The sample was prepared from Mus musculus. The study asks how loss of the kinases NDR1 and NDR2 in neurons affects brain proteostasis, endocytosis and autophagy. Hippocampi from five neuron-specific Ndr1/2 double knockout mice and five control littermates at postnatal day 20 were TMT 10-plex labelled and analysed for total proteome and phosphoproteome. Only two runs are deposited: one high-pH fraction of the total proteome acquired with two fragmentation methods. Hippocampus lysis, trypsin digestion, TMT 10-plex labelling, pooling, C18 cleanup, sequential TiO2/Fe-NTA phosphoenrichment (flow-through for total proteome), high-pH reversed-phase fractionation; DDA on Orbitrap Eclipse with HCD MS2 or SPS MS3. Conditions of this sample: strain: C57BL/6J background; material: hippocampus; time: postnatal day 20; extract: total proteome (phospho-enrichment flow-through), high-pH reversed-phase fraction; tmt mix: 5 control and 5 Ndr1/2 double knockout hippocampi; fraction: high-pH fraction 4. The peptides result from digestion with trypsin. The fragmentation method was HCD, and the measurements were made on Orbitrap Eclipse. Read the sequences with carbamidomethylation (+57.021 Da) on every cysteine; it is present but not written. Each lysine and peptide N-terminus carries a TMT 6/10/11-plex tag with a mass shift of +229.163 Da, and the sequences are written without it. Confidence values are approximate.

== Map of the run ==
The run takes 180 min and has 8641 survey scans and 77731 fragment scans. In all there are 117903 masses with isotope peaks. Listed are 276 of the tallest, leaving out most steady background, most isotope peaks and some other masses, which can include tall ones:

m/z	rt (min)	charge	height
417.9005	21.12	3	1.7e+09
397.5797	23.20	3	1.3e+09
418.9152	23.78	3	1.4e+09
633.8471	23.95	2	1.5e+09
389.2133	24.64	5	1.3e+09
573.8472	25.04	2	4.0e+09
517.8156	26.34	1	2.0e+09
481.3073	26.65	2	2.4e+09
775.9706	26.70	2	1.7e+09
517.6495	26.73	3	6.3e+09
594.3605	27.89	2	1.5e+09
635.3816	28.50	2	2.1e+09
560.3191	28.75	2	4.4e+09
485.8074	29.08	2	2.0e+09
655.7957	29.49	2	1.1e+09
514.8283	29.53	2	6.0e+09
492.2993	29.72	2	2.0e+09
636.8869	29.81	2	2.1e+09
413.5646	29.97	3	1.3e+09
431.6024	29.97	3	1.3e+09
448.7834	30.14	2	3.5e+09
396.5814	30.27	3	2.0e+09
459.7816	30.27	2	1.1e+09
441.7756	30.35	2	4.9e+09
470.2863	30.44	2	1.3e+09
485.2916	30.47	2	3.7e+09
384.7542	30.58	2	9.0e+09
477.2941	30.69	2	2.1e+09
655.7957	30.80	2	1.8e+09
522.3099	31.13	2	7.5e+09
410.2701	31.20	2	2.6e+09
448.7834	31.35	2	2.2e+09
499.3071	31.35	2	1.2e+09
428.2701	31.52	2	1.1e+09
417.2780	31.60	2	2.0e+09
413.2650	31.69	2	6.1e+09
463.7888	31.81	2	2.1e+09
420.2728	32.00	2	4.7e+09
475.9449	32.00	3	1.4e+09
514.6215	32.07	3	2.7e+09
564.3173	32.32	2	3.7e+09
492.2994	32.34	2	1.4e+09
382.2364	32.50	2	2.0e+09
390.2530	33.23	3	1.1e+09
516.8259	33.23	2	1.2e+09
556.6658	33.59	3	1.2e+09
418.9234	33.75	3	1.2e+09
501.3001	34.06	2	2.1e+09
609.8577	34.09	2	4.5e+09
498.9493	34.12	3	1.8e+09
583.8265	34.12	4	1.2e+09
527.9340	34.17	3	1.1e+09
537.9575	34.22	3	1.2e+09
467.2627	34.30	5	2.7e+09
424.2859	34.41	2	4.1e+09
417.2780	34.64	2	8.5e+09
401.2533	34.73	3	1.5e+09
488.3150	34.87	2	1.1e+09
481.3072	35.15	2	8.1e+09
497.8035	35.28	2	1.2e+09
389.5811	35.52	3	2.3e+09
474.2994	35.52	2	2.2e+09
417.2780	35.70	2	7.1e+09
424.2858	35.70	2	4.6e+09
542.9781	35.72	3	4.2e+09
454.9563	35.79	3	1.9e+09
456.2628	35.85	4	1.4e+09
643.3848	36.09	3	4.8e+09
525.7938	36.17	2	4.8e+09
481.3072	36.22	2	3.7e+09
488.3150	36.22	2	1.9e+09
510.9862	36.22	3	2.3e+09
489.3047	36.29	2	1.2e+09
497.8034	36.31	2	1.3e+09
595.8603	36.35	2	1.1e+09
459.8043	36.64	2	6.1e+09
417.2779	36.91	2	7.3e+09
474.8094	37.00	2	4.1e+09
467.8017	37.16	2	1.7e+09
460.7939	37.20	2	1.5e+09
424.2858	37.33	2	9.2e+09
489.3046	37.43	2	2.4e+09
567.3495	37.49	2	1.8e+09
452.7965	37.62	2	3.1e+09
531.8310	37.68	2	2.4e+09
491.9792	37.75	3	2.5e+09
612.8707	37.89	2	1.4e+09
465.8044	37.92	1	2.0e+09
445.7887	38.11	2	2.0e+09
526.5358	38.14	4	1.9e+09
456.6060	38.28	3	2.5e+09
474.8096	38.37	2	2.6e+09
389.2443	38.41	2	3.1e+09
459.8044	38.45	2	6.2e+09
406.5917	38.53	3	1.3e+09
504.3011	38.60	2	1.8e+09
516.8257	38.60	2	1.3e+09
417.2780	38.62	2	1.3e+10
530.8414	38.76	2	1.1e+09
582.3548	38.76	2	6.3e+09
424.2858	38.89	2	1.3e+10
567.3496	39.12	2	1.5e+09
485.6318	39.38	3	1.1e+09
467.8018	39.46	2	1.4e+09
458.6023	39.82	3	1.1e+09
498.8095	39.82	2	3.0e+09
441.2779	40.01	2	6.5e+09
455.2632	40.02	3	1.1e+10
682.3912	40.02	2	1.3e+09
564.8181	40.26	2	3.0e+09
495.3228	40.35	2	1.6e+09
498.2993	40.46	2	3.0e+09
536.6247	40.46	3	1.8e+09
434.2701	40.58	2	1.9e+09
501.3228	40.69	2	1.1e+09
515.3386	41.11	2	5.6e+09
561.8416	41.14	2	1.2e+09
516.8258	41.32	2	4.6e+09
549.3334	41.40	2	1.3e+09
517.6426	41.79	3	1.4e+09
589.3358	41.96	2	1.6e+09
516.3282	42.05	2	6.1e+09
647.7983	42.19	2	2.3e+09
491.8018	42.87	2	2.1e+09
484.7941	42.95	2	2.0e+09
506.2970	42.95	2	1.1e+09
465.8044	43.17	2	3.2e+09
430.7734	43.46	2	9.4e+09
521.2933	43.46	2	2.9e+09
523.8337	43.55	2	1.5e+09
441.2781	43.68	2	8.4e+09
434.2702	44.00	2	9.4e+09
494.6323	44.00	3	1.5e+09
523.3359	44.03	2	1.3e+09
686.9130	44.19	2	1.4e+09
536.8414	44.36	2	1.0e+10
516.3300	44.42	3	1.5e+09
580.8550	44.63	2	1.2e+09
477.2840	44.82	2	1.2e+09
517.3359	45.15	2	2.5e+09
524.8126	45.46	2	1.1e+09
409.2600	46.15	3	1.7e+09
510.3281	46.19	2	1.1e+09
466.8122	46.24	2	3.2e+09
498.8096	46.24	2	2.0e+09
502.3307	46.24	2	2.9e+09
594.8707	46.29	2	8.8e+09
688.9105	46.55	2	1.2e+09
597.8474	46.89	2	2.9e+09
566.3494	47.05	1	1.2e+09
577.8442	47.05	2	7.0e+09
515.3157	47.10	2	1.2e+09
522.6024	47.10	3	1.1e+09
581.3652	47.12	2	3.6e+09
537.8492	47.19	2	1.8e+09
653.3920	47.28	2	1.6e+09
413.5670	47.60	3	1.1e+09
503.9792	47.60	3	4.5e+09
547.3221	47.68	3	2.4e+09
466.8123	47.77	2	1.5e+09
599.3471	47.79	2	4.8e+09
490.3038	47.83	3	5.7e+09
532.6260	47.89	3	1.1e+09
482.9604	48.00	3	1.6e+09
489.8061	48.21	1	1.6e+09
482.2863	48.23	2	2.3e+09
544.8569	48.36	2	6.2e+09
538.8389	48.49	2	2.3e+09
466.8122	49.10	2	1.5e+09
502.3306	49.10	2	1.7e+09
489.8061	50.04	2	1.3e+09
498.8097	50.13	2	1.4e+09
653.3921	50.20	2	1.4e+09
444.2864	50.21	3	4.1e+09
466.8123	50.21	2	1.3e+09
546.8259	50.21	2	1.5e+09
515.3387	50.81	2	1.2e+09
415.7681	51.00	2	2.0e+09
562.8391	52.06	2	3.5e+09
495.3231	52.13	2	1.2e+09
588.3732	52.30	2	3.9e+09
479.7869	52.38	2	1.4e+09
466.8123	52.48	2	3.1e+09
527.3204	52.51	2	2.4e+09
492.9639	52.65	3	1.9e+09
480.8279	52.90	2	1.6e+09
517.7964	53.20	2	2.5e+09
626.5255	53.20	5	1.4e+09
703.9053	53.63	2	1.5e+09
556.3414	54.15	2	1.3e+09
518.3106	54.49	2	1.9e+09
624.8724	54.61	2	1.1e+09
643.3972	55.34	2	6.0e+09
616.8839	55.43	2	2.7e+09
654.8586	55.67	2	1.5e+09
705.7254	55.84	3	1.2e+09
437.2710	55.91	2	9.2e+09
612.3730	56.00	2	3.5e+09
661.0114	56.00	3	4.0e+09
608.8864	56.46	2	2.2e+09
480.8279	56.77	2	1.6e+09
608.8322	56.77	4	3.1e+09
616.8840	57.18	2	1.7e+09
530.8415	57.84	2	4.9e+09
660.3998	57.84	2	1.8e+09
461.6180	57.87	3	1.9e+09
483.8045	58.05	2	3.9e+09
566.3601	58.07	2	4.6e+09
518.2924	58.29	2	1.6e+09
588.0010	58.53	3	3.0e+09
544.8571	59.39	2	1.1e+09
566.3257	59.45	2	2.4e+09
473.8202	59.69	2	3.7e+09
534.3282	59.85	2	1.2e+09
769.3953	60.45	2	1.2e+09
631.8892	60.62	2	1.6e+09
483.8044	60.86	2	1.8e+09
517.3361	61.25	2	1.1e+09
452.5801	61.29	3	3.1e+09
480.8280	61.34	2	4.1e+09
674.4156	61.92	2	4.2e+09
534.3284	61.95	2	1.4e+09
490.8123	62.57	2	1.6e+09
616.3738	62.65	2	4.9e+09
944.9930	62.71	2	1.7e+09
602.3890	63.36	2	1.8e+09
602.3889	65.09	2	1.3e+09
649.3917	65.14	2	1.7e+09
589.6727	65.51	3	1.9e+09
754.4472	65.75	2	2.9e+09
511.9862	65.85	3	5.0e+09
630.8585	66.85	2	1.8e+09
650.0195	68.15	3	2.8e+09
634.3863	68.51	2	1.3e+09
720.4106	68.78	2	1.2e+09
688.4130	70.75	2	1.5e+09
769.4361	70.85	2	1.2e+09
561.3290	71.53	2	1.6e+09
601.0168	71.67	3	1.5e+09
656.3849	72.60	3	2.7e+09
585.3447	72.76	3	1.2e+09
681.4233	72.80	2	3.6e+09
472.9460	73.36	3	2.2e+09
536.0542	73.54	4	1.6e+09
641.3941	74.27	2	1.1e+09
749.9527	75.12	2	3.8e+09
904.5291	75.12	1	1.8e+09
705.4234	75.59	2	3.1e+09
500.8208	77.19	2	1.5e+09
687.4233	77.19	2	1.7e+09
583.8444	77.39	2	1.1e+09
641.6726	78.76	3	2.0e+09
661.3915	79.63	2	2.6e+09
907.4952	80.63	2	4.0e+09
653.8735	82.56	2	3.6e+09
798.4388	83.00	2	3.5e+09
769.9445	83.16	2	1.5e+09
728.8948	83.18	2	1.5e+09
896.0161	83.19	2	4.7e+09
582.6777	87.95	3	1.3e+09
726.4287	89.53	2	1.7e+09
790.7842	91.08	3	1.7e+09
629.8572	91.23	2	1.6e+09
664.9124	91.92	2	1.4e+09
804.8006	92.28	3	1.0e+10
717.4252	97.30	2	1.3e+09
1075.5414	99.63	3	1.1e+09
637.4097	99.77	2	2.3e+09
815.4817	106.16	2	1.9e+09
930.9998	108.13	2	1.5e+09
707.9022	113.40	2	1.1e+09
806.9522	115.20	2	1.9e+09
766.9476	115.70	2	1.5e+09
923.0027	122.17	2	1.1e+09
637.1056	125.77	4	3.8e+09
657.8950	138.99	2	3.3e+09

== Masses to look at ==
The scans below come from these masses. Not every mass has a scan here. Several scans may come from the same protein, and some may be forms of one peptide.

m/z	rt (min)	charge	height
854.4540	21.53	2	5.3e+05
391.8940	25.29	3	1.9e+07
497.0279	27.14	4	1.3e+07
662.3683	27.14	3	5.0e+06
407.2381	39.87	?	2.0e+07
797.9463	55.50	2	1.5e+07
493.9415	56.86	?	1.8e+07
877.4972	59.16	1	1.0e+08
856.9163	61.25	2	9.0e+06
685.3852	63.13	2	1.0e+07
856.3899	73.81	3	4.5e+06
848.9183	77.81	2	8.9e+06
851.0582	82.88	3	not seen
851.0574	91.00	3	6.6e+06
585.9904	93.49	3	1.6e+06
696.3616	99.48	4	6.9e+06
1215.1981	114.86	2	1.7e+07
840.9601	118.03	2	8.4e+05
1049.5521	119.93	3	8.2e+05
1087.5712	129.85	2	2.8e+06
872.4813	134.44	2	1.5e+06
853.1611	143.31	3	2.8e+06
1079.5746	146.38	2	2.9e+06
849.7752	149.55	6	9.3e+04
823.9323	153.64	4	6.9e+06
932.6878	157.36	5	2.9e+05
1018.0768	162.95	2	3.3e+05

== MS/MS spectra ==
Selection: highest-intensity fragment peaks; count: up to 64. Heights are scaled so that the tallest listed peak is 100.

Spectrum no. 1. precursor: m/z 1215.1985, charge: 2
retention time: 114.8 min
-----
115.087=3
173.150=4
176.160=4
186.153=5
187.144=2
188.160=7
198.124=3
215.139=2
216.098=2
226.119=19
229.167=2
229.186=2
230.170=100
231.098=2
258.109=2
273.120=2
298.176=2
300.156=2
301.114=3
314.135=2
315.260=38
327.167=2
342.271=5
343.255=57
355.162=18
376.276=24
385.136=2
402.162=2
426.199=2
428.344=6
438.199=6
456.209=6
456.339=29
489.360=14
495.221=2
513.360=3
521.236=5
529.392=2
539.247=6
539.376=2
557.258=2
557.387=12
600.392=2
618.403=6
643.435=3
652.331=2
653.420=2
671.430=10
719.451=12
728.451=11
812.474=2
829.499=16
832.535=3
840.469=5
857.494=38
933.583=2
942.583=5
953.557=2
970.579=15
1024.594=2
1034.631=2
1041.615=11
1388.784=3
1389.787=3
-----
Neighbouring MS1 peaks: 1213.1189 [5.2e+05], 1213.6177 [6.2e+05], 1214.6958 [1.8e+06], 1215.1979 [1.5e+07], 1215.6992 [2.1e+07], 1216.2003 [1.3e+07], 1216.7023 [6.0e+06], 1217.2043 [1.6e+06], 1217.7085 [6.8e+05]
Peak identities:
mz,ion
376.276,y1
489.360,y2
618.403,y3
719.451,y4
832.535,y5
933.583,y6
1034.631,y7
1388.784,y10
343.255,b1
456.339,b2
557.387,b3
671.430,b4
728.451,b5
857.494,b6
970.579,b7
1041.615,b8
600.392,y3-H2O
539.376,b3-H2O
653.420,b4-H2O
840.469,b6-NH3
953.557,b7-NH3
1024.594,b8-NH3
315.260,a1
428.344,a2
529.392,a3
643.435,a4
829.499,a6
942.583,a7
187.144,internal IT-CO
198.124,internal PQ-CO
215.139,internal IT
216.098,internal TN
226.119,internal PQ
231.098,internal ET
258.109,internal QE
273.120,internal TNG
300.156,internal GEL
301.114,internal NGE
355.162,internal PQE
402.162,internal TNGE
426.199,internal APQE
456.209,internal PQET
557.258,internal PQETT
230.170,cleaved tag
1389.787,y10 13C
Peptide candidates:
1) IITNGELAPQETTITEIK 99%
From: Adenylate kinase isoenzyme 5 (Ak5, Q920P5)

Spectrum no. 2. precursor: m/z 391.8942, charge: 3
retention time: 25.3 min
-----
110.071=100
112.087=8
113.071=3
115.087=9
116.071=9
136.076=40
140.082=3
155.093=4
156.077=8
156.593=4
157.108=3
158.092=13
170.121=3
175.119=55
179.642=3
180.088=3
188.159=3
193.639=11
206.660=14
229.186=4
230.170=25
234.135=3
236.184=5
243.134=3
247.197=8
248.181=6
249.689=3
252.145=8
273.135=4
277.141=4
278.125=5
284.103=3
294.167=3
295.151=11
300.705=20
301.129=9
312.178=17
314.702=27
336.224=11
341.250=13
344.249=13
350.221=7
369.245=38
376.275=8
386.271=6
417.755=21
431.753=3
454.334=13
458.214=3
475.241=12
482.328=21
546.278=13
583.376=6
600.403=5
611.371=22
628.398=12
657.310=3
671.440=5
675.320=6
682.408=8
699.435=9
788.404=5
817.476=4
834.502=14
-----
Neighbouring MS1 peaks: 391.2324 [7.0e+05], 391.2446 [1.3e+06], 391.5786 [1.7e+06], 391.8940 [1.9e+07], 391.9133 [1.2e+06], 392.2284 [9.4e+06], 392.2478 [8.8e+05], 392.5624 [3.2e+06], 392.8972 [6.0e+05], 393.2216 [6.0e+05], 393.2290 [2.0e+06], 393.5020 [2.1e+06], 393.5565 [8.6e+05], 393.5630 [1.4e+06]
Peak identities:
mz,ion
175.119,y1
312.178,y2
156.593,y2²⁺
475.241,y3
546.278,y4
675.320,y5
788.404,y6
386.271,b1
193.639,b1²⁺
628.398,b3
314.702,b3²⁺
699.435,b4
350.221,b4²⁺
431.753,b5²⁺
157.108,y1-H2O
158.092,y1-NH3
294.167,y2-H2O
295.151,y2-NH3
458.214,y3-NH3
657.310,y5-H2O
482.328,b2-NH3
611.371,b3-NH3
682.408,b4-NH3
600.403,a3
671.440,a4
243.134,internal LE
273.135,internal YH-CO
301.129,internal YH
110.071,immonium H
112.087,immonium R-NH3
136.076,immonium Y
230.170,cleaved tag
Peptide candidates:
1) RLEAYHR 99%
From: Adenylate kinase isoenzyme 5 (Ak5, Q920P5)

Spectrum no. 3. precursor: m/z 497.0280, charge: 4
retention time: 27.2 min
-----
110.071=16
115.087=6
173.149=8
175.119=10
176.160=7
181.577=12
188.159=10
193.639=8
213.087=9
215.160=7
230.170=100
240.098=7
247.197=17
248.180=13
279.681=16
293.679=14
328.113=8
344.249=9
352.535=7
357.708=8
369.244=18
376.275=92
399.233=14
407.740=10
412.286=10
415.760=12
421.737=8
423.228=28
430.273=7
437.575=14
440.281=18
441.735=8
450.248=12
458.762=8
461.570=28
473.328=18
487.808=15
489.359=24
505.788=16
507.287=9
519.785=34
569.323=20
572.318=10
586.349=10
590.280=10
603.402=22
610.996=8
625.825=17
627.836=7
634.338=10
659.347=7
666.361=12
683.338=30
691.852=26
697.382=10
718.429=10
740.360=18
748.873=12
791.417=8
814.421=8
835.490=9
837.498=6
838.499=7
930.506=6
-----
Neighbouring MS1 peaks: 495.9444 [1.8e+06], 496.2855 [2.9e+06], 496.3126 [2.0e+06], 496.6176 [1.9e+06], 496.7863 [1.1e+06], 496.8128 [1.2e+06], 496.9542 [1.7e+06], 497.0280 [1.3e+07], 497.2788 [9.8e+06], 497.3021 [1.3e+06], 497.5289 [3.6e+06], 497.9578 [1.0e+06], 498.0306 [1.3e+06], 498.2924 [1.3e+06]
Peak identities:
mz,ion
376.275,y1
489.359,y2
603.402,y3
718.429,y4
930.506,y6
572.318,y8²⁺
193.639,b1²⁺
586.349,b3
293.679,b3²⁺
357.708,b4²⁺
421.737,b5²⁺
450.248,b6²⁺
352.535,b7³⁺
634.338,b9²⁺
423.228,b9³⁺
691.852,b10²⁺
461.570,b10³⁺
748.873,b11²⁺
627.836,y9-NH3²⁺
791.417,y12-H2O²⁺
440.281,b2-NH3
569.323,b3-NH3
697.382,b4-NH3
441.735,b6-NH3²⁺
519.785,b7-NH3²⁺
625.825,b9-NH3²⁺
683.338,b10-NH3²⁺
740.360,b11-NH3²⁺
213.087,internal PD
328.113,internal PDD
230.170,cleaved tag
Peptide candidates:
1) RAEQQGRPDDNLK 99%
From: Adenylate kinase isoenzyme 5 (Ak5, Q920P5)

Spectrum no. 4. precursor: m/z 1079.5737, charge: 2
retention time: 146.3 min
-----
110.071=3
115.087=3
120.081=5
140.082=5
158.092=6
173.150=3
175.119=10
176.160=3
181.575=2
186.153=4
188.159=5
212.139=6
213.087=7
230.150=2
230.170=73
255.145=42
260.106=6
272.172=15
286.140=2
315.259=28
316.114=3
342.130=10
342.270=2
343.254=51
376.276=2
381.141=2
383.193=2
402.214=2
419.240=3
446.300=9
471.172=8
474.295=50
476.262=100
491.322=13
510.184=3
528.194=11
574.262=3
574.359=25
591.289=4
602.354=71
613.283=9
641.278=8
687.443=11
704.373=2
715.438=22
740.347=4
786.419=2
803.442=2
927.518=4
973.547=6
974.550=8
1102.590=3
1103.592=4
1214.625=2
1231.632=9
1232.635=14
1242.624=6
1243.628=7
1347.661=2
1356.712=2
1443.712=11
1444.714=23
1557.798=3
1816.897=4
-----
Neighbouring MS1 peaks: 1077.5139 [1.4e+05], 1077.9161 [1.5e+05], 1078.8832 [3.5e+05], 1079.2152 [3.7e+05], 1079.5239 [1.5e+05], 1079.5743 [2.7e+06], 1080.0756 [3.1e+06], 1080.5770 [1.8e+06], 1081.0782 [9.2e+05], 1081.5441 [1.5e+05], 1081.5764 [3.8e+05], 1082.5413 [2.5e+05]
Peak identities:
mz,ion
175.119,y1
272.172,y2
419.240,y3
476.262,y4
591.289,y5
704.373,y6
803.442,y7
973.547,y9
1102.590,y10
1231.632,y11
1443.712,y13
343.254,b1
474.295,b2
602.354,b3
715.438,b4
927.518,b6
1242.624,b9
158.092,y1-NH3
255.145,y2-NH3
402.214,y3-NH3
574.262,y5-NH3
786.419,y7-NH3
315.259,a1
446.300,a2
574.359,a3
687.443,a4
1214.625,a9
213.087,internal PD
260.106,internal MQ
286.140,internal IDG
316.114,internal EEG
342.130,internal PDE
471.172,internal PDEE
528.194,internal PDEEG
641.278,internal PDEEGI
120.081,immonium F
230.170,cleaved tag
974.550,y9 13C
1103.592,y10 13C
1232.635,y11 13C
1243.628,b9 13C
Peptide candidates:
1) LMQIPDEEGIVIDGFPR 99%
From: Adenylate kinase isoenzyme 5 (Ak5, Q920P5)

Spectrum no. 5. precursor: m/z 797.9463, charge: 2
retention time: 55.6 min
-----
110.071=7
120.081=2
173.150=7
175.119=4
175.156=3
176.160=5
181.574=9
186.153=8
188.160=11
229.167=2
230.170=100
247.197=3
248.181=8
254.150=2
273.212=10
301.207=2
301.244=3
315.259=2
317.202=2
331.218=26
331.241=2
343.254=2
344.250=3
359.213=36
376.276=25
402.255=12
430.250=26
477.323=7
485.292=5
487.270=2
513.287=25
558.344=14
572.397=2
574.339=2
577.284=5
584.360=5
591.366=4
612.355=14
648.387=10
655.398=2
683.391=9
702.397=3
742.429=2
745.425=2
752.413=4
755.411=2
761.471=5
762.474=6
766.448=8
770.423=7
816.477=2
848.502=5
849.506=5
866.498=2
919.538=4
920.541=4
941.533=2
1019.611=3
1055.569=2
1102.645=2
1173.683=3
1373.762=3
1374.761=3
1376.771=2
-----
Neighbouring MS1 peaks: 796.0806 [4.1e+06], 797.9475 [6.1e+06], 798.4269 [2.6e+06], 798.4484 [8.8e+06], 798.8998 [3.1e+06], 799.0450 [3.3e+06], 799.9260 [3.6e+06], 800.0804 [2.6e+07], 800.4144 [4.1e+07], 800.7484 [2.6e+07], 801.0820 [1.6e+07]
Peak identities:
mz,ion
376.276,y1
477.323,y2
591.366,y3
648.387,y4
761.471,y5
848.502,y6
919.538,y7
359.213,b1
430.250,b2
577.284,b3
574.339,y3-NH3
513.287,b3-CH4SO
612.355,b4-CH4SO
683.391,b5-CH4SO
770.423,b6-CH4SO
331.218,a1
402.255,a2
230.170,cleaved tag
920.541,y7 13C
Peptide candidates:
1) EAM(ox)VASLGNTK 99%
From: Adenylate kinase isoenzyme 5 (Ak5, Q920P5)

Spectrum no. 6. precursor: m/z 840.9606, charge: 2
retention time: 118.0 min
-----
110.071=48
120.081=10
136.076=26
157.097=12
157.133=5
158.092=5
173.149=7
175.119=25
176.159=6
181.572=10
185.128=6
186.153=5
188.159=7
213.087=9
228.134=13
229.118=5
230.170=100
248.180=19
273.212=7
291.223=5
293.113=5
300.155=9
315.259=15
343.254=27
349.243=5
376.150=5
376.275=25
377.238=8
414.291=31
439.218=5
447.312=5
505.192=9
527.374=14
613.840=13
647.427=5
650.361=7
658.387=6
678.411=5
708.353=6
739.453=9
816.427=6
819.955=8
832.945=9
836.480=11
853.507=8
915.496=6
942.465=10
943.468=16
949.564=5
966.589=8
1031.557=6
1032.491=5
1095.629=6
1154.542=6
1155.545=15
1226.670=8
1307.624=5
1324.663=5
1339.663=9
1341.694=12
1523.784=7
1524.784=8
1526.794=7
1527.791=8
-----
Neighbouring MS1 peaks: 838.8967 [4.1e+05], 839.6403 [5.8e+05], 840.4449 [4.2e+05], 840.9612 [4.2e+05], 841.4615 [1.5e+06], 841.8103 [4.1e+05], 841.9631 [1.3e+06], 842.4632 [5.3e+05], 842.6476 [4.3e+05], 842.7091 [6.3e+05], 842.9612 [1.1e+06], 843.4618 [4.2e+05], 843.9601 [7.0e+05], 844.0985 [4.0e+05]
Peak identities:
mz,ion
175.119,y1
650.361,y5
942.465,y7
1154.542,y9
343.254,b1
414.291,b2
527.374,b3
739.453,b5
1031.557,b7
158.092,y1-NH3
315.259,a1
376.150,internal PDY
505.192,internal PDYE
136.076,immonium Y
230.170,cleaved tag
Peptide candidates:
1) LALPDYEYLAQR 99%
From: Centriolar satellite-associated tubulin polyglutamylase complex regulator 1 (Cstpp1, Q8BHR8)

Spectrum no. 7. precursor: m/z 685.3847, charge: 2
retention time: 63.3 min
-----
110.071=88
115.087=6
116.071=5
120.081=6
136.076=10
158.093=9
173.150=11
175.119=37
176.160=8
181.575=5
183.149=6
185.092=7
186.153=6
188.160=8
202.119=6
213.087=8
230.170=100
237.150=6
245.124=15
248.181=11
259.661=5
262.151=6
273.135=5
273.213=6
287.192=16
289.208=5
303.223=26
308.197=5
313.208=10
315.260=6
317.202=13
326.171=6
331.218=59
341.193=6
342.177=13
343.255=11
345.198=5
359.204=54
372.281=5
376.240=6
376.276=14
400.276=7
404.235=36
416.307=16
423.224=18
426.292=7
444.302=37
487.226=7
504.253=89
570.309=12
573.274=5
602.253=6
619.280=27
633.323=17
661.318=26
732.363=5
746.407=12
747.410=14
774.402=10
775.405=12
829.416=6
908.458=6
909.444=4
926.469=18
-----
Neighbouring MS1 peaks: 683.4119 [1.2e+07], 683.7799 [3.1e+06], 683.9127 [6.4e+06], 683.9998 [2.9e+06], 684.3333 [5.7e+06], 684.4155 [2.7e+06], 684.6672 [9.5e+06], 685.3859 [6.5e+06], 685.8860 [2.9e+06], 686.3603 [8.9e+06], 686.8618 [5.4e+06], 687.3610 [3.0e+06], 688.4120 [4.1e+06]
Peak identities:
mz,ion
175.119,y1
262.151,y2
504.253,y5
619.280,y6
732.363,y7
829.416,y8
926.469,y9
331.218,b1
444.302,b2
158.093,y1-NH3
245.124,y2-NH3
487.226,y5-NH3
602.253,y6-NH3
908.458,y9-H2O
909.444,y9-NH3
426.292,b2-H2O
303.223,a1
416.307,a2
308.197,internal LPP
326.171,internal PLN(deam)
423.224,internal PPLN(deam)
230.170,cleaved tag
Peptide candidates:
1) TLPPLN(deam)GGQSR 99%
From: Adenylate kinase isoenzyme 5 (Ak5, Q920P5)

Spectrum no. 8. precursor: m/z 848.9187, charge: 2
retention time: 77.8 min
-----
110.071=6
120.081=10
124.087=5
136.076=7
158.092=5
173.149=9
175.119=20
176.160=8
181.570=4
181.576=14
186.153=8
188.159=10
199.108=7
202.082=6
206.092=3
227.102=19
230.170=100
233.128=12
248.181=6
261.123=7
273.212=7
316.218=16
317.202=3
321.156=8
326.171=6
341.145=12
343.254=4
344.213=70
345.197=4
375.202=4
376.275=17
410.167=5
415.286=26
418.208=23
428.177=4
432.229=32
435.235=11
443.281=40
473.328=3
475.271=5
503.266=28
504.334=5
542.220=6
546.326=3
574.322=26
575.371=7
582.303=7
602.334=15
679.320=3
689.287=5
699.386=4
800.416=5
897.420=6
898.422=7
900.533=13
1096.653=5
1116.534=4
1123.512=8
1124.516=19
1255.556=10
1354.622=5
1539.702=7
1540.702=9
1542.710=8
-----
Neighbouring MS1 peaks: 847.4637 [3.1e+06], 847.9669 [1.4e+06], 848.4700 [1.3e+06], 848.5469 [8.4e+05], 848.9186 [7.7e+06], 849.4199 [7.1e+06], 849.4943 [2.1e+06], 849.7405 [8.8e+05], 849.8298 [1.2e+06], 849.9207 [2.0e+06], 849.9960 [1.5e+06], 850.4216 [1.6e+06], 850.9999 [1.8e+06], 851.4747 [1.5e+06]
Peak identities:
mz,ion
175.119,y1
435.235,y3
582.303,y4
897.420,y7
1123.512,y9
344.213,b1
443.281,b2
574.322,b3
800.416,b5
158.092,y1-NH3
321.156,y2-NH3
418.208,y3-NH3
679.320,y5-NH3
316.218,a1
415.286,a2
546.326,a3
341.145,internal PEN
428.177,internal PENS
542.220,internal PENSN
689.287,internal PENSNF
120.081,immonium F
136.076,immonium Y
230.170,cleaved tag
Peptide candidates:
1) NVMPENSNFPYR 99%
From: Adenylate kinase isoenzyme 5 (Ak5, Q920P5)
Probably co-isolated: SDAVPVPEVAQK (2+), giving y1 376.275, b2 432.229, b3 503.266, y2 504.334, y3 575.371, b4 602.334, b5 699.386, y6 900.533, y8 1096.653

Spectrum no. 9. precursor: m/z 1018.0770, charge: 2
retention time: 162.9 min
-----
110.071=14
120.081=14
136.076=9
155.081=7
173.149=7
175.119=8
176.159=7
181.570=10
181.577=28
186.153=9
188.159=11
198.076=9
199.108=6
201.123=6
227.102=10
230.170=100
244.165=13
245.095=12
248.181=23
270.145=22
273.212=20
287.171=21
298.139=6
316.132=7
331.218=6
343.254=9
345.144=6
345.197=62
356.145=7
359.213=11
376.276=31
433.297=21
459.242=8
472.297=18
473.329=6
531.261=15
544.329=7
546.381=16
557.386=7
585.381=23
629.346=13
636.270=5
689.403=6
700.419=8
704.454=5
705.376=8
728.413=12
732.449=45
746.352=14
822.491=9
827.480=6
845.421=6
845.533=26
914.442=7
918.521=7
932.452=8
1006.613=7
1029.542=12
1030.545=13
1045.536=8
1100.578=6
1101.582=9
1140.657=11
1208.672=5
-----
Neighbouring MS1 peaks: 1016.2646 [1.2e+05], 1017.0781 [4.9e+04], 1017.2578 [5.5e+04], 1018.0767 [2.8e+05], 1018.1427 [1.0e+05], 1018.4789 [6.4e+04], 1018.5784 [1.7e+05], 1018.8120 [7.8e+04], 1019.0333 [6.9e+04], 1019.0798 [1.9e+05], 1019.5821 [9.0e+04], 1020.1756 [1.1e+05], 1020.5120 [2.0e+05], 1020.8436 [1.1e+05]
Peak identities:
mz,ion
376.276,y1
433.297,y2
546.381,y3
822.491,y5
1006.613,y7
1208.672,y9
345.197,b1
459.242,b3
629.346,b5
728.413,b6
827.480,b7
1029.542,b9
1100.578,b10
700.419,a6
120.081,immonium F
230.170,cleaved tag
1030.545,b9 13C
Peptide candidates:
1) N(deam)GGLGVVSDAIFELGK 99%
From: Thyroid hormone receptor alpha (Thra, P63058)

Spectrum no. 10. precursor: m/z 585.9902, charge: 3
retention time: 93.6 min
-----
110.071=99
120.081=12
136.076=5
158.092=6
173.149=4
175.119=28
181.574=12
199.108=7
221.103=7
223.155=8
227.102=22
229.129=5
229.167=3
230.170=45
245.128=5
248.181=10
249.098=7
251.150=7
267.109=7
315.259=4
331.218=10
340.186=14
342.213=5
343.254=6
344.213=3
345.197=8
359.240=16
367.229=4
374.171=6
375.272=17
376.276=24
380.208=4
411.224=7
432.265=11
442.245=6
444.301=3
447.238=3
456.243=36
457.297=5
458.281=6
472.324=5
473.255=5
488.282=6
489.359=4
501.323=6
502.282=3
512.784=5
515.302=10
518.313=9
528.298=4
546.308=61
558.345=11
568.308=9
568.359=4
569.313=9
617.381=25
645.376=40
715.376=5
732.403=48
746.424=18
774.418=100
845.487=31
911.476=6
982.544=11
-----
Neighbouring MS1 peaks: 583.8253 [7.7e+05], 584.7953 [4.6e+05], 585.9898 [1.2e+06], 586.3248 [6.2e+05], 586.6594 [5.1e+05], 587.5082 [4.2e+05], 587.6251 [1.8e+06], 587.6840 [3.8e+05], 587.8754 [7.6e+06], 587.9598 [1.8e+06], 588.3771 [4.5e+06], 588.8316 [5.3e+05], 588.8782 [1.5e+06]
Peak identities:
mz,ion
175.119,y1
359.240,y3
488.282,y4
732.403,y6
845.487,y7
982.544,y8
331.218,b1
432.265,b2
546.308,b3
645.376,b4
774.418,b5
911.476,b6
456.243,b6²⁺
512.784,b7²⁺
158.092,y1-NH3
229.129,y2-NH3
342.213,y3-NH3
568.308,y5-NH3
715.376,y6-NH3
528.298,b3-H2O
447.238,b6-H2O²⁺
518.313,a3
617.381,a4
746.424,a5
199.108,internal PE-CO
223.155,internal HL-CO
227.102,internal PE
245.128,internal FP
249.098,internal EH-H2O
251.150,internal HL
267.109,internal EH
340.186,internal PEL
374.171,internal FPE
411.224,internal PELA
110.071,immonium H
120.081,immonium F
230.170,cleaved tag
Peptide candidates:
1) TTNVEHLFPELAR 99%
From: Glycerophosphodiester phosphodiesterase domain-containing protein 5 (Gdpd5, Q640M6)

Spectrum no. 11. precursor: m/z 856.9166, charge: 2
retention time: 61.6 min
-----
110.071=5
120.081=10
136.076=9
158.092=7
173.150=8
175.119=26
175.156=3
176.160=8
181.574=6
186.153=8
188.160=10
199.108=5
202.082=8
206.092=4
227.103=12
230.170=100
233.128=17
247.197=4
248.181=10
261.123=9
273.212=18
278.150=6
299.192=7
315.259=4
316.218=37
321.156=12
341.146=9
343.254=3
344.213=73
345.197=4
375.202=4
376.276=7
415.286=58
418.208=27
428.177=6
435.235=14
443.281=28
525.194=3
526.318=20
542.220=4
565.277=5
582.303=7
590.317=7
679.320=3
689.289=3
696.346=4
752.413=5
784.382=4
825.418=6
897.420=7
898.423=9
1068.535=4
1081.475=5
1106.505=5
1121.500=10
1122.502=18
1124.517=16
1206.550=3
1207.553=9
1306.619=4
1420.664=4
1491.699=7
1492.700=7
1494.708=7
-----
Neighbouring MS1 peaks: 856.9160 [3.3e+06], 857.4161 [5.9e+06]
Against scan 8, the neutral mass is about 16.00 Da heavier. Recurring here: that scan's b1, b2, y1, y3, y4 and y7. Shifted by that mass: that scan's b3 to 590.317.
Peak identities:
mz,ion
175.119,y1
435.235,y3
582.303,y4
696.346,y5
897.420,y7
344.213,b1
443.281,b2
590.317,b3
158.092,y1-NH3
321.156,y2-NH3
418.208,y3-NH3
565.277,y4-NH3
679.320,y5-NH3
1206.550,y10-CH4SO
526.318,b3-CH4SO
752.413,b5-CH4SO
316.218,a1
415.286,a2
199.108,internal PE-CO
202.082,internal NS
227.103,internal PE
233.128,internal PY-CO
261.123,internal PY
341.146,internal PEN
428.177,internal PENS
542.220,internal PENSN
689.289,internal PENSNF
120.081,immonium F
136.076,immonium Y
230.170,cleaved tag
Peptide candidates:
1) NVM(ox)PENSNFPYR 99%
From: Adenylate kinase isoenzyme 5 (Ak5, Q920P5)

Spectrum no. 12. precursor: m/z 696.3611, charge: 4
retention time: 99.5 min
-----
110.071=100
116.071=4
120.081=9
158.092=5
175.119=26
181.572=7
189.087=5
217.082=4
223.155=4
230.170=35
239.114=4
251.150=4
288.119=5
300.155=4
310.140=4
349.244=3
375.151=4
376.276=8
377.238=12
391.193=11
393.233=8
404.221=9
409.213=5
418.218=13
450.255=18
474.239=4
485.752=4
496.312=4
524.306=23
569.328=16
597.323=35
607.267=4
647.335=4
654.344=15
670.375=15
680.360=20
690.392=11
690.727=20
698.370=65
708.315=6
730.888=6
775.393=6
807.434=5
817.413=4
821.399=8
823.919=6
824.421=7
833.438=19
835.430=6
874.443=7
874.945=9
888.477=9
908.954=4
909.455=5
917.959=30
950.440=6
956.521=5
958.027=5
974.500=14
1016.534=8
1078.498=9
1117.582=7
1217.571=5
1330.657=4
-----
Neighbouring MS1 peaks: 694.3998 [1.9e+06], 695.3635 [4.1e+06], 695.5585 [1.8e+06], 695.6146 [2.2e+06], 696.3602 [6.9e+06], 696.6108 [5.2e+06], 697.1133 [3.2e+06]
Peak identities:
mz,ion
175.119,y1
391.193,y3
607.267,y5
708.315,y6
821.399,y7
950.440,y8
1078.498,y9
730.888,y12²⁺
823.919,y14²⁺
874.443,y15²⁺
917.959,y16²⁺
974.500,y17²⁺
393.233,b1
450.255,b2
597.323,b3
698.370,b4
835.430,b5
418.218,b5²⁺
158.092,y1-NH3
1217.571,y10-NH3
1330.657,y11-NH3
908.954,y16-H2O²⁺
680.360,b4-H2O
817.413,b5-H2O
409.213,b5-H2O²⁺
569.328,a3
670.375,a4
807.434,a5
189.087,internal ST
217.082,internal SE
223.155,internal HL-CO
239.114,internal TH
251.150,internal HL
288.119,internal TGE
300.155,internal GEL
375.151,internal STGE
110.071,immonium H
120.081,immonium F
230.170,cleaved tag
824.421,y14²⁺ 13C
874.945,y15²⁺ 13C
909.455,y16-H2O²⁺ 13C
Peptide candidates:
1) YGFTHLSTGELLRQELTSESER 99%
From: Adenylate kinase isoenzyme 5 (Ak5, Q920P5)
Probably co-isolated: FFPPDHTQLQEELTR (3+), giving b2 524.306, y5 647.335, y6 775.393, b5 833.438, y7 888.477, y8 1016.534, y9 1117.582

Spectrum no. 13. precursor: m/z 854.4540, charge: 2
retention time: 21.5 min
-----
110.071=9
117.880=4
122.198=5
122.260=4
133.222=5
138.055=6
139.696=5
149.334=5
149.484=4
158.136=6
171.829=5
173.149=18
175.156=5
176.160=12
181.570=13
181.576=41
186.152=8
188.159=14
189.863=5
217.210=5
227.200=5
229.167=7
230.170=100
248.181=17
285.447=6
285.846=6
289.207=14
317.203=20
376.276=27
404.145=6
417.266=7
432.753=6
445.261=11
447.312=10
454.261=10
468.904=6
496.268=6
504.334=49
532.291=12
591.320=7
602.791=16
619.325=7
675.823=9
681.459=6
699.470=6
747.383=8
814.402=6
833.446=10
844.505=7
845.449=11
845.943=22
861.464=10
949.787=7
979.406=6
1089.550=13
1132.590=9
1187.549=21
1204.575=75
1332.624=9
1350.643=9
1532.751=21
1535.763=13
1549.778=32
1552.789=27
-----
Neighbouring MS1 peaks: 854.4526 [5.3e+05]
Peak identities:
mz,ion
376.276,y1
447.312,y2
504.334,y3
317.203,b1
445.261,b2
532.291,b3
619.325,b4
747.383,b5
1089.550,b8
1204.575,b9
602.791,b9²⁺
1332.624,b11
1187.549,b9-NH3
289.207,a1
417.266,a2
845.449,precursor-H2O²⁺
845.943,precursor-NH3²⁺
230.170,cleaved tag
Peptide candidates:
1) SQSSQRGEDGAK 99%
From: Adenylate kinase isoenzyme 5 (Ak5, Q920P5)

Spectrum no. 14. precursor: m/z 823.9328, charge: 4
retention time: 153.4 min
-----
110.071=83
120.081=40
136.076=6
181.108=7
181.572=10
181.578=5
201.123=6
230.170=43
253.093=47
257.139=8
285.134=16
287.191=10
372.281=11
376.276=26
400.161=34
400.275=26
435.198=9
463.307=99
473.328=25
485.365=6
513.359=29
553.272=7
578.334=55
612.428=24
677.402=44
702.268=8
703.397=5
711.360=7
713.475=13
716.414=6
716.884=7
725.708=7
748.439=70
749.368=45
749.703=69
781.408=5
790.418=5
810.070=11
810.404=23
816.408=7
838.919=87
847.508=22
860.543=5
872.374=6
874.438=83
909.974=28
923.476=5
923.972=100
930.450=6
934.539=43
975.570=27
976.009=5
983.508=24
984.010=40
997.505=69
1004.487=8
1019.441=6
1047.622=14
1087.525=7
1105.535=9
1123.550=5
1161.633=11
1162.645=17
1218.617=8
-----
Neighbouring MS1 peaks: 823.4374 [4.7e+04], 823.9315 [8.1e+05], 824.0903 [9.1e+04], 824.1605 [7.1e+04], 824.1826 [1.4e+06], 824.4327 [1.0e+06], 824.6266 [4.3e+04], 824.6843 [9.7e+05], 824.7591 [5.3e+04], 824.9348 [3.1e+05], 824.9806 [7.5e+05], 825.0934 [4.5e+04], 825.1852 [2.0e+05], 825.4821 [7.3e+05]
Peak identities:
mz,ion
376.276,y1
463.307,y2
578.334,y3
677.402,y4
748.439,y5
847.508,y6
934.539,y7
1047.622,y8
1162.645,y9
711.360,y17³⁺
749.703,y18³⁺
287.191,b1
400.275,b2
513.359,b3
612.428,b4
713.475,b5
860.543,b6
975.570,b7
1161.633,b9
716.884,b11²⁺
781.408,b12²⁺
838.919,b13²⁺
874.438,b14²⁺
923.972,b15²⁺
997.505,b16²⁺
1123.550,b18²⁺
749.368,b18³⁺
372.281,a2
485.365,a3
201.123,internal VT
253.093,internal HD
257.139,internal FH-CO
285.134,internal FH
400.161,internal FHD
110.071,immonium H
120.081,immonium F
230.170,cleaved tag
Peptide candidates:
1) GLIVTFDADRDEDAVFHDISVAVDSK 99%
From: Adenylate kinase isoenzyme 5 (Ak5, Q920P5)

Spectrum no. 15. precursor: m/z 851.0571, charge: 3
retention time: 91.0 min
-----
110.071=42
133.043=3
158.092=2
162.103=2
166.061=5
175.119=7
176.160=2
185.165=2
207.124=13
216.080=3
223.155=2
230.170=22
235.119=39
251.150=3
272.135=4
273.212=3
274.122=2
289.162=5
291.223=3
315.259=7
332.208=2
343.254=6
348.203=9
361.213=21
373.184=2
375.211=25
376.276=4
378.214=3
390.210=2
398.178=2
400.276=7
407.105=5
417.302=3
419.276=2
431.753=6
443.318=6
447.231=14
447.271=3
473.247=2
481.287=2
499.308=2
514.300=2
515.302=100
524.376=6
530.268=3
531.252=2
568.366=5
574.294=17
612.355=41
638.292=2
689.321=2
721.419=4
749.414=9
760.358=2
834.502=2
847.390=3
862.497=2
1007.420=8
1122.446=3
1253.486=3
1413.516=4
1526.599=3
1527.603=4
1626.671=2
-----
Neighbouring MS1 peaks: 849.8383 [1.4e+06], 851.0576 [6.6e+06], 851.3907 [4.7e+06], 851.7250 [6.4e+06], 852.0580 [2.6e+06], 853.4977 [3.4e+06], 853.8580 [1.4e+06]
Peak identities:
mz,ion
175.119,y1
289.162,y2
390.210,y3
638.292,y5
343.254,b1
400.276,b2
515.302,b3
612.355,b4
749.414,b5
375.211,b5²⁺
862.497,b6
431.753,b6²⁺
481.287,b7²⁺
158.092,y1-NH3
272.135,y2-NH3
373.184,y3-NH3
473.247,y4-CH4SO
574.294,y5-CH4SO
689.321,y6-CH4SO
760.358,y7-CH4SO
847.390,y8-CH4SO
1007.420,y9-CH4SO
1122.446,y10-CH4SO
1253.486,y11-CH4SO
1413.516,y12-CH4SO
1526.599,y13-CH4SO
315.259,a1
721.419,a5
834.502,a6
207.124,internal PH-CO
223.155,internal HL-CO
235.119,internal PH
251.150,internal HL
274.122,internal IC
348.203,internal PHL
407.105,internal CMD
447.271,internal PHLV
110.071,immonium H
133.043,immonium C(cam)
230.170,cleaved tag
1527.603,y13-CH4SO 13C
Peptide candidates:
1) IGDPHLVICMDCSADTM(ox)TNR 85%
2) IGDPHLVICM(ox)DCSADTMTNR 15%
Same sequence; the site is what is uncertain.
From: Adenylate kinase isoenzyme 5 (Ak5, Q920P5)

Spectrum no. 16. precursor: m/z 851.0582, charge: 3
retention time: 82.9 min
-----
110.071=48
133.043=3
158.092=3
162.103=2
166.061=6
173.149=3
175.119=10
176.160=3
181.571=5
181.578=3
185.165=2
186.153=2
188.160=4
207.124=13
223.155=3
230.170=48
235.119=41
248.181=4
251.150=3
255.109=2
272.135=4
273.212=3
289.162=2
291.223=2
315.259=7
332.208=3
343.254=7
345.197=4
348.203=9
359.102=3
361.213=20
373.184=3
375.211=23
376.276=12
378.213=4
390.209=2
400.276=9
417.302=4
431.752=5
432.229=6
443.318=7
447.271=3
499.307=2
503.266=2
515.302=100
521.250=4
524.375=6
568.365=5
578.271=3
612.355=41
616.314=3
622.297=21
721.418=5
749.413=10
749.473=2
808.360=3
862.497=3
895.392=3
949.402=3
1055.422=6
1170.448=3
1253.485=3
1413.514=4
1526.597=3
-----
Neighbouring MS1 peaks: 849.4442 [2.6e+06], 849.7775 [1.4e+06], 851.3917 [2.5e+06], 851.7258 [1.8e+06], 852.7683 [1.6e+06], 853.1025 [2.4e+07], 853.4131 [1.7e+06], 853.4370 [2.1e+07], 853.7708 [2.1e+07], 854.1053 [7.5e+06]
The same precursor as scan 15, but 8 min earlier. A modification may sit on another residue here, which would move the fragments between the two sites. The peaks in common include that scan's b4, b5, b5²⁺, b6, b6²⁺, y1, y2 and y3.
Peak identities:
mz,ion
175.119,y1
289.162,y2
390.209,y3
521.250,y4
622.297,y5
808.360,y7
895.392,y8
1055.422,y9
1170.448,y10
343.254,b1
400.276,b2
515.302,b3
612.355,b4
749.413,b5
375.211,b5²⁺
862.497,b6
431.752,b6²⁺
158.092,y1-NH3
272.135,y2-NH3
373.184,y3-NH3
1253.485,y11-CH4SO
1413.514,y12-CH4SO
1526.597,y13-CH4SO
315.259,a1
721.418,a5
207.124,internal PH-CO
223.155,internal HL-CO
235.119,internal PH
251.150,internal HL
348.203,internal PHL
447.271,internal PHLV
110.071,immonium H
133.043,immonium C(cam)
230.170,cleaved tag
Peptide candidates:
1) IGDPHLVICM(ox)DCSADTMTNR 99%
From: Adenylate kinase isoenzyme 5 (Ak5, Q920P5)

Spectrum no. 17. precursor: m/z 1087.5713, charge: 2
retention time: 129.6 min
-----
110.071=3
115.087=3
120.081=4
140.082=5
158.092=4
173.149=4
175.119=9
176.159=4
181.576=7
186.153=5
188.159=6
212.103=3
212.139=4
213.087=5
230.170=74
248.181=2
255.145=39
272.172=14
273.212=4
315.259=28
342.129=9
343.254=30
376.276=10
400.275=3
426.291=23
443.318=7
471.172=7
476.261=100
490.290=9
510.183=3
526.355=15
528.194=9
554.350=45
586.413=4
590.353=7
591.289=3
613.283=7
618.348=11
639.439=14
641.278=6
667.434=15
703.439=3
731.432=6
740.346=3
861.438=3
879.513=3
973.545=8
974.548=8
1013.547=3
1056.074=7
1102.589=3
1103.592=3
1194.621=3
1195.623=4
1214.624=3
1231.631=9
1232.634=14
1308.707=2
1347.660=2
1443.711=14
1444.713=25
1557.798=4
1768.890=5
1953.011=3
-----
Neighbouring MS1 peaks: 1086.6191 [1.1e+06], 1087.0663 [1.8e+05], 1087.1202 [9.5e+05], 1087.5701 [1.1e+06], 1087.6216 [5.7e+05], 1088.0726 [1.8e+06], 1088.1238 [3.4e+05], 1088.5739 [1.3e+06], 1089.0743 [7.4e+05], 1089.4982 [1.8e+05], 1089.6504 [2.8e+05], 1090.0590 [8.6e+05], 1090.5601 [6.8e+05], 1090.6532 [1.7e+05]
Relative to scan 4, this peptide measures about 16.00 Da heavier. The peaks in common include scan 4's y1, y2, y4, y5, y9, y10, y11 and y13. Shifted by that mass: that scan's b2 to 490.290, b3 to 618.348, b4 to 731.432.
Peak identities:
mz,ion
175.119,y1
272.172,y2
476.261,y4
591.289,y5
973.545,y9
1102.589,y10
1231.631,y11
1443.711,y13
343.254,b1
490.290,b2
618.348,b3
731.432,b4
158.092,y1-NH3
255.145,y2-NH3
426.291,b2-CH4SO
554.350,b3-CH4SO
667.434,b4-CH4SO
879.513,b6-CH4SO
1194.621,b9-CH4SO
315.259,a1
590.353,a3
703.439,a4
213.087,internal PD
342.129,internal PDE
471.172,internal PDEE
528.194,internal PDEEG
641.278,internal PDEEGI
120.081,immonium F
230.170,cleaved tag
974.548,y9 13C
1103.592,y10 13C
1195.623,b9-CH4SO 13C
Peptide candidates:
1) LM(ox)QIPDEEGIVIDGFPR 99%
From: Adenylate kinase isoenzyme 5 (Ak5, Q920P5)

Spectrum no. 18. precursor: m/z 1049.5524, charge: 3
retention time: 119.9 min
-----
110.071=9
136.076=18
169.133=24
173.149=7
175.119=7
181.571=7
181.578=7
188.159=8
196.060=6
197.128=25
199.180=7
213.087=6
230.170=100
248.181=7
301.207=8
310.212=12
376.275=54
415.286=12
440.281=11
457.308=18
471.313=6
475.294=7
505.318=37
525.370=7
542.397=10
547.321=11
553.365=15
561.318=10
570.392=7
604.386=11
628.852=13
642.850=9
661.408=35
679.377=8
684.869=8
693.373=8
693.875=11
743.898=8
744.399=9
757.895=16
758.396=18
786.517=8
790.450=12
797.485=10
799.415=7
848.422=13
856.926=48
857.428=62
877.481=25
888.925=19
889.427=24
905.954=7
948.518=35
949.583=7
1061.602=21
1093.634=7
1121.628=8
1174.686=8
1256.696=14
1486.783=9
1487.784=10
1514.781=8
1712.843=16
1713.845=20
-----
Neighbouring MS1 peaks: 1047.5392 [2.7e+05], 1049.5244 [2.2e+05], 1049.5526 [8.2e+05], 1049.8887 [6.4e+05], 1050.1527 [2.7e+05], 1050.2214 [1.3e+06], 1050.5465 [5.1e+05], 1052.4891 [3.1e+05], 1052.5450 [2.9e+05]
Peak identities:
mz,ion
376.275,y1
505.318,y2
604.386,y3
661.408,y4
790.450,y5
877.481,y6
948.518,y7
1061.602,y8
1174.686,y9
301.207,b1
457.308,b2
570.392,b3
1121.628,b8
561.318,b8²⁺
642.850,b9²⁺
693.373,b10²⁺
1514.781,b11
757.895,b11²⁺
888.925,b13²⁺
440.281,b2-NH3
553.365,b3-NH3
797.485,b5-NH3
1712.843,b13-CH4SO
542.397,a3
1093.634,a8
1486.783,a11
169.133,internal PV-CO
197.128,internal PV
213.087,internal DP
310.212,internal PVI
136.076,immonium Y
230.170,cleaved tag
693.875,b10²⁺ 13C
758.396,b11²⁺ 13C
889.427,b13²⁺ 13C
1487.784,a11 13C
1713.845,b13-CH4SO 13C
Peptide candidates:
1) ARIPFYGSYTEM(ox)DPVIIASEGVEK 99%
From: Signal recognition particle subunit SRP54 (Srp54, P14576)

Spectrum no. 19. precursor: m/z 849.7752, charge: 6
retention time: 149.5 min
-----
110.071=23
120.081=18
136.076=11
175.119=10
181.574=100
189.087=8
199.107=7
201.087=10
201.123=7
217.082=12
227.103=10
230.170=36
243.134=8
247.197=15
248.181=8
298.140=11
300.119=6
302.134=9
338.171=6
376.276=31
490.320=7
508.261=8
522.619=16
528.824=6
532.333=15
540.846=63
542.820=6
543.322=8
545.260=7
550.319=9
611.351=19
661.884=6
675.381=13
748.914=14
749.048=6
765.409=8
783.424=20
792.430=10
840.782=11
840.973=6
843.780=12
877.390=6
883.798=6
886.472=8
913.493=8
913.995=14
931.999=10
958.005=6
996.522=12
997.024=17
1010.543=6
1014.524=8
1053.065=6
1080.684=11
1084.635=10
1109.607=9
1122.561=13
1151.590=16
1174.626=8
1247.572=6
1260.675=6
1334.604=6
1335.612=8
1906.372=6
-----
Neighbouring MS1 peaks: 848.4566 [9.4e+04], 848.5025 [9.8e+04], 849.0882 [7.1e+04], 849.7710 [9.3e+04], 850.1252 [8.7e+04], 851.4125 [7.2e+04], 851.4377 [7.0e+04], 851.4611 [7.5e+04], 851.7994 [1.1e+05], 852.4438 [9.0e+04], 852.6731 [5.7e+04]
Peak identities:
mz,ion
376.276,y1
1080.684,y7
540.846,y7²⁺
931.999,y13²⁺
996.522,y14²⁺
1053.065,y15²⁺
1109.607,y16²⁺
508.261,b2
1084.635,b7
542.820,b7²⁺
611.351,b8²⁺
675.381,b9²⁺
748.914,b10²⁺
792.430,b11²⁺
913.493,b13²⁺
1014.524,b15²⁺
1122.561,b17²⁺
532.333,y7-NH3²⁺
783.424,b11-H2O²⁺
189.087,internal ES-CO
199.107,internal PT
201.087,internal AE
201.123,internal SI
217.082,internal ES
243.134,internal IE
302.134,internal ETA
110.071,immonium H
120.081,immonium F
136.076,immonium Y
230.170,cleaved tag
543.322,b7²⁺ 13C
913.995,b13²⁺ 13C
997.024,y14²⁺ 13C
Peptide candidates:
1) YDRLPPIHQFSIESDTDLSETAELIEEYEVFDPTRPRPK as its M+2 isotope 90%
From: Adenylate kinase isoenzyme 5 (Ak5, Q920P5)

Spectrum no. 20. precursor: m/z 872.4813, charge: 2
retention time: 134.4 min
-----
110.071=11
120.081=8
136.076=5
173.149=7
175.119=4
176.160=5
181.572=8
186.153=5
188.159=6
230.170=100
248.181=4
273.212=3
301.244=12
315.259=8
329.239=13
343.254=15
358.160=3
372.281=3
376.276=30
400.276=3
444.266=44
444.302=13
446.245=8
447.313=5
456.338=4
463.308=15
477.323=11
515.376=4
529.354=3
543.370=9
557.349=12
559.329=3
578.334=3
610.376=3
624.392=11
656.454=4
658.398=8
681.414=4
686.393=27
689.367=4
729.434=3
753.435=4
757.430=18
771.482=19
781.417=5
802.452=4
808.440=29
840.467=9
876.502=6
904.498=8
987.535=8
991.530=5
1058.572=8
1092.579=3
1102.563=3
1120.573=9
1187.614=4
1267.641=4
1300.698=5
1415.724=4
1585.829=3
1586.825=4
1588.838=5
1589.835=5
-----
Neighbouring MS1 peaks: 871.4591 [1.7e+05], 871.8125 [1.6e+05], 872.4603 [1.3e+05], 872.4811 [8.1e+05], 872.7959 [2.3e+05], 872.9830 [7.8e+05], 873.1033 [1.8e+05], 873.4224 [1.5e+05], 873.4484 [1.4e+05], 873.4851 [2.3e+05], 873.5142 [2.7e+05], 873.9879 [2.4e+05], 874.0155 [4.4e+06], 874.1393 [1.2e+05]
Peak identities:
mz,ion
376.276,y1
477.323,y2
624.392,y3
753.435,y4
840.467,y5
987.535,y6
1058.572,y7
1187.614,y8
1300.698,y9
1415.724,y10
329.239,b1
444.266,b2
557.349,b3
686.393,b4
757.430,b5
904.498,b6
991.530,b7
1120.573,b8
1267.641,b9
1102.563,b8-H2O
301.244,a1
529.354,a3
658.398,a4
729.434,a5
876.502,a6
1092.579,a8
358.160,internal DLE
120.081,immonium F
230.170,cleaved tag
Peptide candidates:
1) VDLEAFSEFTK 99%
From: Thyroid hormone receptor alpha (Thra, P63058)

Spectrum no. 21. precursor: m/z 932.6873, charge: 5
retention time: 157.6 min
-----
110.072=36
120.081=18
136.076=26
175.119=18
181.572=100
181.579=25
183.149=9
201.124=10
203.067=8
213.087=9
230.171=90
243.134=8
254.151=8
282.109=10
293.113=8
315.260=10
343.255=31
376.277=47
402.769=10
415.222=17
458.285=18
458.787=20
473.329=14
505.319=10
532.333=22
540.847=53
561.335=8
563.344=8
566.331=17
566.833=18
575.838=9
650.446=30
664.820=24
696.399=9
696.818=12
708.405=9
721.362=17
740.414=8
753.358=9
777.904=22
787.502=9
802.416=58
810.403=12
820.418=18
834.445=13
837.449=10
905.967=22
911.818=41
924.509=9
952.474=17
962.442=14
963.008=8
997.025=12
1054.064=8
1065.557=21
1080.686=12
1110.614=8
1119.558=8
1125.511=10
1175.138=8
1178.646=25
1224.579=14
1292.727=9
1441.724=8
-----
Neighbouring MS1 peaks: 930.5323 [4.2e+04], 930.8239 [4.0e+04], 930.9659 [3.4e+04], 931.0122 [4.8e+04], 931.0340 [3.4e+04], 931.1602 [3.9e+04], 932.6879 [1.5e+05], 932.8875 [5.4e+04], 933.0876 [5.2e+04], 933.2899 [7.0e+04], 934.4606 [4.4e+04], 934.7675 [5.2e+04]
Peak identities:
mz,ion
376.277,y1
473.329,y2
1080.686,y7
540.847,y7²⁺
343.255,b1
650.446,b4
787.502,b5
458.285,b6²⁺
696.399,b10²⁺
532.333,y7-NH3²⁺
566.331,b8-H2O²⁺
315.260,a1
415.222,internal TAEL
110.072,immonium H
120.081,immonium F
136.076,immonium Y
230.171,cleaved tag
458.787,b6²⁺ 13C
566.833,b8-H2O²⁺ 13C
Peptide candidates:
1) LPPIHQFSIESDTDLSETAELIEEYEVFDPTRPRPK as its M+2 isotope 60%
From: Adenylate kinase isoenzyme 5 (Ak5, Q920P5), if the peptide is right

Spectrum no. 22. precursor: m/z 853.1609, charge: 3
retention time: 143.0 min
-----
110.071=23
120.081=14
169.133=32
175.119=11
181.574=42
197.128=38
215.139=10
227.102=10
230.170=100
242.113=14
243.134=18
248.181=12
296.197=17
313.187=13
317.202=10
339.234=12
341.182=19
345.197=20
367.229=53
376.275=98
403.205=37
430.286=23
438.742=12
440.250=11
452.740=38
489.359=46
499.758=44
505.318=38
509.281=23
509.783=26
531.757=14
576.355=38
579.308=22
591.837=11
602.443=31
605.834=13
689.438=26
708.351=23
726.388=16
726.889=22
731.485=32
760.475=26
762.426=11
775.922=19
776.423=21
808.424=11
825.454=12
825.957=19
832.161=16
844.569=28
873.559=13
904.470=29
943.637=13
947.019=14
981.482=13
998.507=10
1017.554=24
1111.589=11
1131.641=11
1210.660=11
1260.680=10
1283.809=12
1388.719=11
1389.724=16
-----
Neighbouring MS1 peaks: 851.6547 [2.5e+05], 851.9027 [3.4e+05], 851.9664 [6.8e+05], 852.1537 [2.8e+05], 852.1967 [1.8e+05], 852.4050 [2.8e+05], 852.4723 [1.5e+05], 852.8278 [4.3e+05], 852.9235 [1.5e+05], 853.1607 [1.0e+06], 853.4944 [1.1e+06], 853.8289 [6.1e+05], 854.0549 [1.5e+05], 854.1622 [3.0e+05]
Peak identities:
mz,ion
376.275,y1
489.359,y2
602.443,y3
731.485,y4
844.569,y5
943.637,y6
1283.809,y10
345.197,b1
531.757,b7²⁺
998.507,b7-CH4SO
1111.589,b8-CH4SO
1210.660,b9-CH4SO
317.202,a1
430.286,a2
242.113,internal PSG
341.182,internal VPSG
440.250,internal PSGVV
230.170,cleaved tag
Peptide candidates:
1) DIM(ox)ERGDLVPSGVVLELLK 98%
From: Adenylate kinase isoenzyme 5 (Ak5, Q920P5)
Probably co-isolated: HPDEPVLLEEPVVLALAEK (3+), giving y2 505.318, y3 576.355, b3 579.308, y4 689.438, b4 708.351, y5 760.475, y6 873.559, b6 904.470, b7 1017.554, b10 1388.719

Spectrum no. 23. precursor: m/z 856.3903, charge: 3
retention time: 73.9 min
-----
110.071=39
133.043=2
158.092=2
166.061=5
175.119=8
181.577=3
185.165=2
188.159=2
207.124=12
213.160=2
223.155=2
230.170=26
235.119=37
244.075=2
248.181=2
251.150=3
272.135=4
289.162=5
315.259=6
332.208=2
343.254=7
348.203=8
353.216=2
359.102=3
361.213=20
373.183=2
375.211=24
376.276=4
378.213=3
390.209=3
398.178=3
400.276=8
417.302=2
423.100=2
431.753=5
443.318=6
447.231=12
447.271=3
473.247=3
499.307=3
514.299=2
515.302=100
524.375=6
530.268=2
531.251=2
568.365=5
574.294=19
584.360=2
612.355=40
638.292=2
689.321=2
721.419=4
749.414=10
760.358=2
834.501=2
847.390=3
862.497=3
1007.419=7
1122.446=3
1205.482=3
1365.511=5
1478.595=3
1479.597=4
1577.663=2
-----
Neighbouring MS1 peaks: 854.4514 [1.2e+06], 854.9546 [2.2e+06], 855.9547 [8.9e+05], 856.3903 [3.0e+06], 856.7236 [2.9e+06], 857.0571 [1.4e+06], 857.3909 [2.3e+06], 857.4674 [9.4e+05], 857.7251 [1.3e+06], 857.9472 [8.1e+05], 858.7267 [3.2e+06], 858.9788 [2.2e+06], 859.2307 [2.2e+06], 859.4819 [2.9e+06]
Against scan 16, this peptide measures about 16.00 Da heavier. Recurring here: scan 16's b4, b5, b5²⁺, b6, b6²⁺, y1, y2 and y3. Shifted by that mass: scan 16's y5 to 638.292.
Peak identities:
mz,ion
175.119,y1
289.162,y2
390.209,y3
638.292,y5
343.254,b1
400.276,b2
515.302,b3
612.355,b4
749.414,b5
375.211,b5²⁺
862.497,b6
431.753,b6²⁺
158.092,y1-NH3
272.135,y2-NH3
373.183,y3-NH3
473.247,y4-CH4SO
574.294,y5-CH4SO
689.321,y6-CH4SO
760.358,y7-CH4SO
847.390,y8-CH4SO
1007.419,y9-CH4SO
1122.446,y10-CH4SO
315.259,a1
584.360,a4
721.419,a5
834.501,a6
185.165,internal LV-CO
207.124,internal PH-CO
213.160,internal LV
223.155,internal HL-CO
235.119,internal PH
251.150,internal HL
348.203,internal PHL
423.100,internal CM(ox)D
447.271,internal PHLV
110.071,immonium H
133.043,immonium C(cam)
230.170,cleaved tag
Peptide candidates:
1) IGDPHLVICM(ox)DCSADTM(ox)TNR 99%
From: Adenylate kinase isoenzyme 5 (Ak5, Q920P5)

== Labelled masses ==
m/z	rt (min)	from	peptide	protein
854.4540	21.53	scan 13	SQSSQRGEDGAK	Ak5
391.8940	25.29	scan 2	RLEAYHR	Ak5
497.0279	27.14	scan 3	RAEQQGRPDDNLK	Ak5
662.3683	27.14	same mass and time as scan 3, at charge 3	RAEQQGRPDDNLK	Ak5
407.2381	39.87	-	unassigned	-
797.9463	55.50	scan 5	EAM(ox)VASLGNTK	Ak5
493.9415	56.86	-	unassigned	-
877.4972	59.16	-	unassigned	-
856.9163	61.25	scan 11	NVM(ox)PENSNFPYR	Ak5
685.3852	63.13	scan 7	TLPPLN(deam)GGQSR	Ak5
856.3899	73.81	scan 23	IGDPHLVICM(ox)DCSADTM(ox)TNR	Ak5
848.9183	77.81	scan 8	NVMPENSNFPYR	Ak5
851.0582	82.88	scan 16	IGDPHLVICM(ox)DCSADTMTNR	Ak5
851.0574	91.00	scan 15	IGDPHLVICMDCSADTM(ox)TNR (site uncertain)	Ak5
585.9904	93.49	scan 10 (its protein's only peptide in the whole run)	TTNVEHLFPELAR	Gdpd5 (rests on one peptide)
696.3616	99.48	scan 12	YGFTHLSTGELLRQELTSESER	Ak5
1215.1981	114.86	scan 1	IITNGELAPQETTITEIK	Ak5
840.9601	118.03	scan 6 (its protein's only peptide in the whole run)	LALPDYEYLAQR	Cstpp1 (rests on one peptide)
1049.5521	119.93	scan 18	ARIPFYGSYTEM(ox)DPVIIASEGVEK	Srp54
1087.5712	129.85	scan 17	LM(ox)QIPDEEGIVIDGFPR	Ak5
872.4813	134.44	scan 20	VDLEAFSEFTK	Thra
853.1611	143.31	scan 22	DIM(ox)ERGDLVPSGVVLELLK	Ak5
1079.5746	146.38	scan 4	LMQIPDEEGIVIDGFPR	Ak5
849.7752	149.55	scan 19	YDRLPPIHQFSIESDTDLSETAELIEEYEVFDPTRPRPK as its M+2 isotope	Ak5
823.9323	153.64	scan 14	GLIVTFDADRDEDAVFHDISVAVDSK	Ak5
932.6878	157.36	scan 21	LPPIHQFSIESDTDLSETAELIEEYEVFDPTRPRPK as its M+2 isotope (uncertain)	Ak5, if the peptide is right
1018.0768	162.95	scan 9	N(deam)GGLGVVSDAIFELGK	Thra

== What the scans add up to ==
- Scans 1, 2, 3, 4, 5, 7, 8, 11, 12, 13, 14, 15, 16, 17, 19, 22 and 23: 13 peptides of Adenylate kinase isoenzyme 5 (Ak5, Q920P5). These scans cover residues 66-76, 82-93, 95-133, 186-203, 206-222, 257-269, 293-318, 400-421, 427-456, 477-496, 501-512 and 517-523 of its 562 residues. Scan 21 may belong here too.
- Scans 9 and 20: 2 peptides of Thyroid hormone receptor alpha (Thra, P63058). These scans cover residues 210-220 and 289-304 of its 492 residues.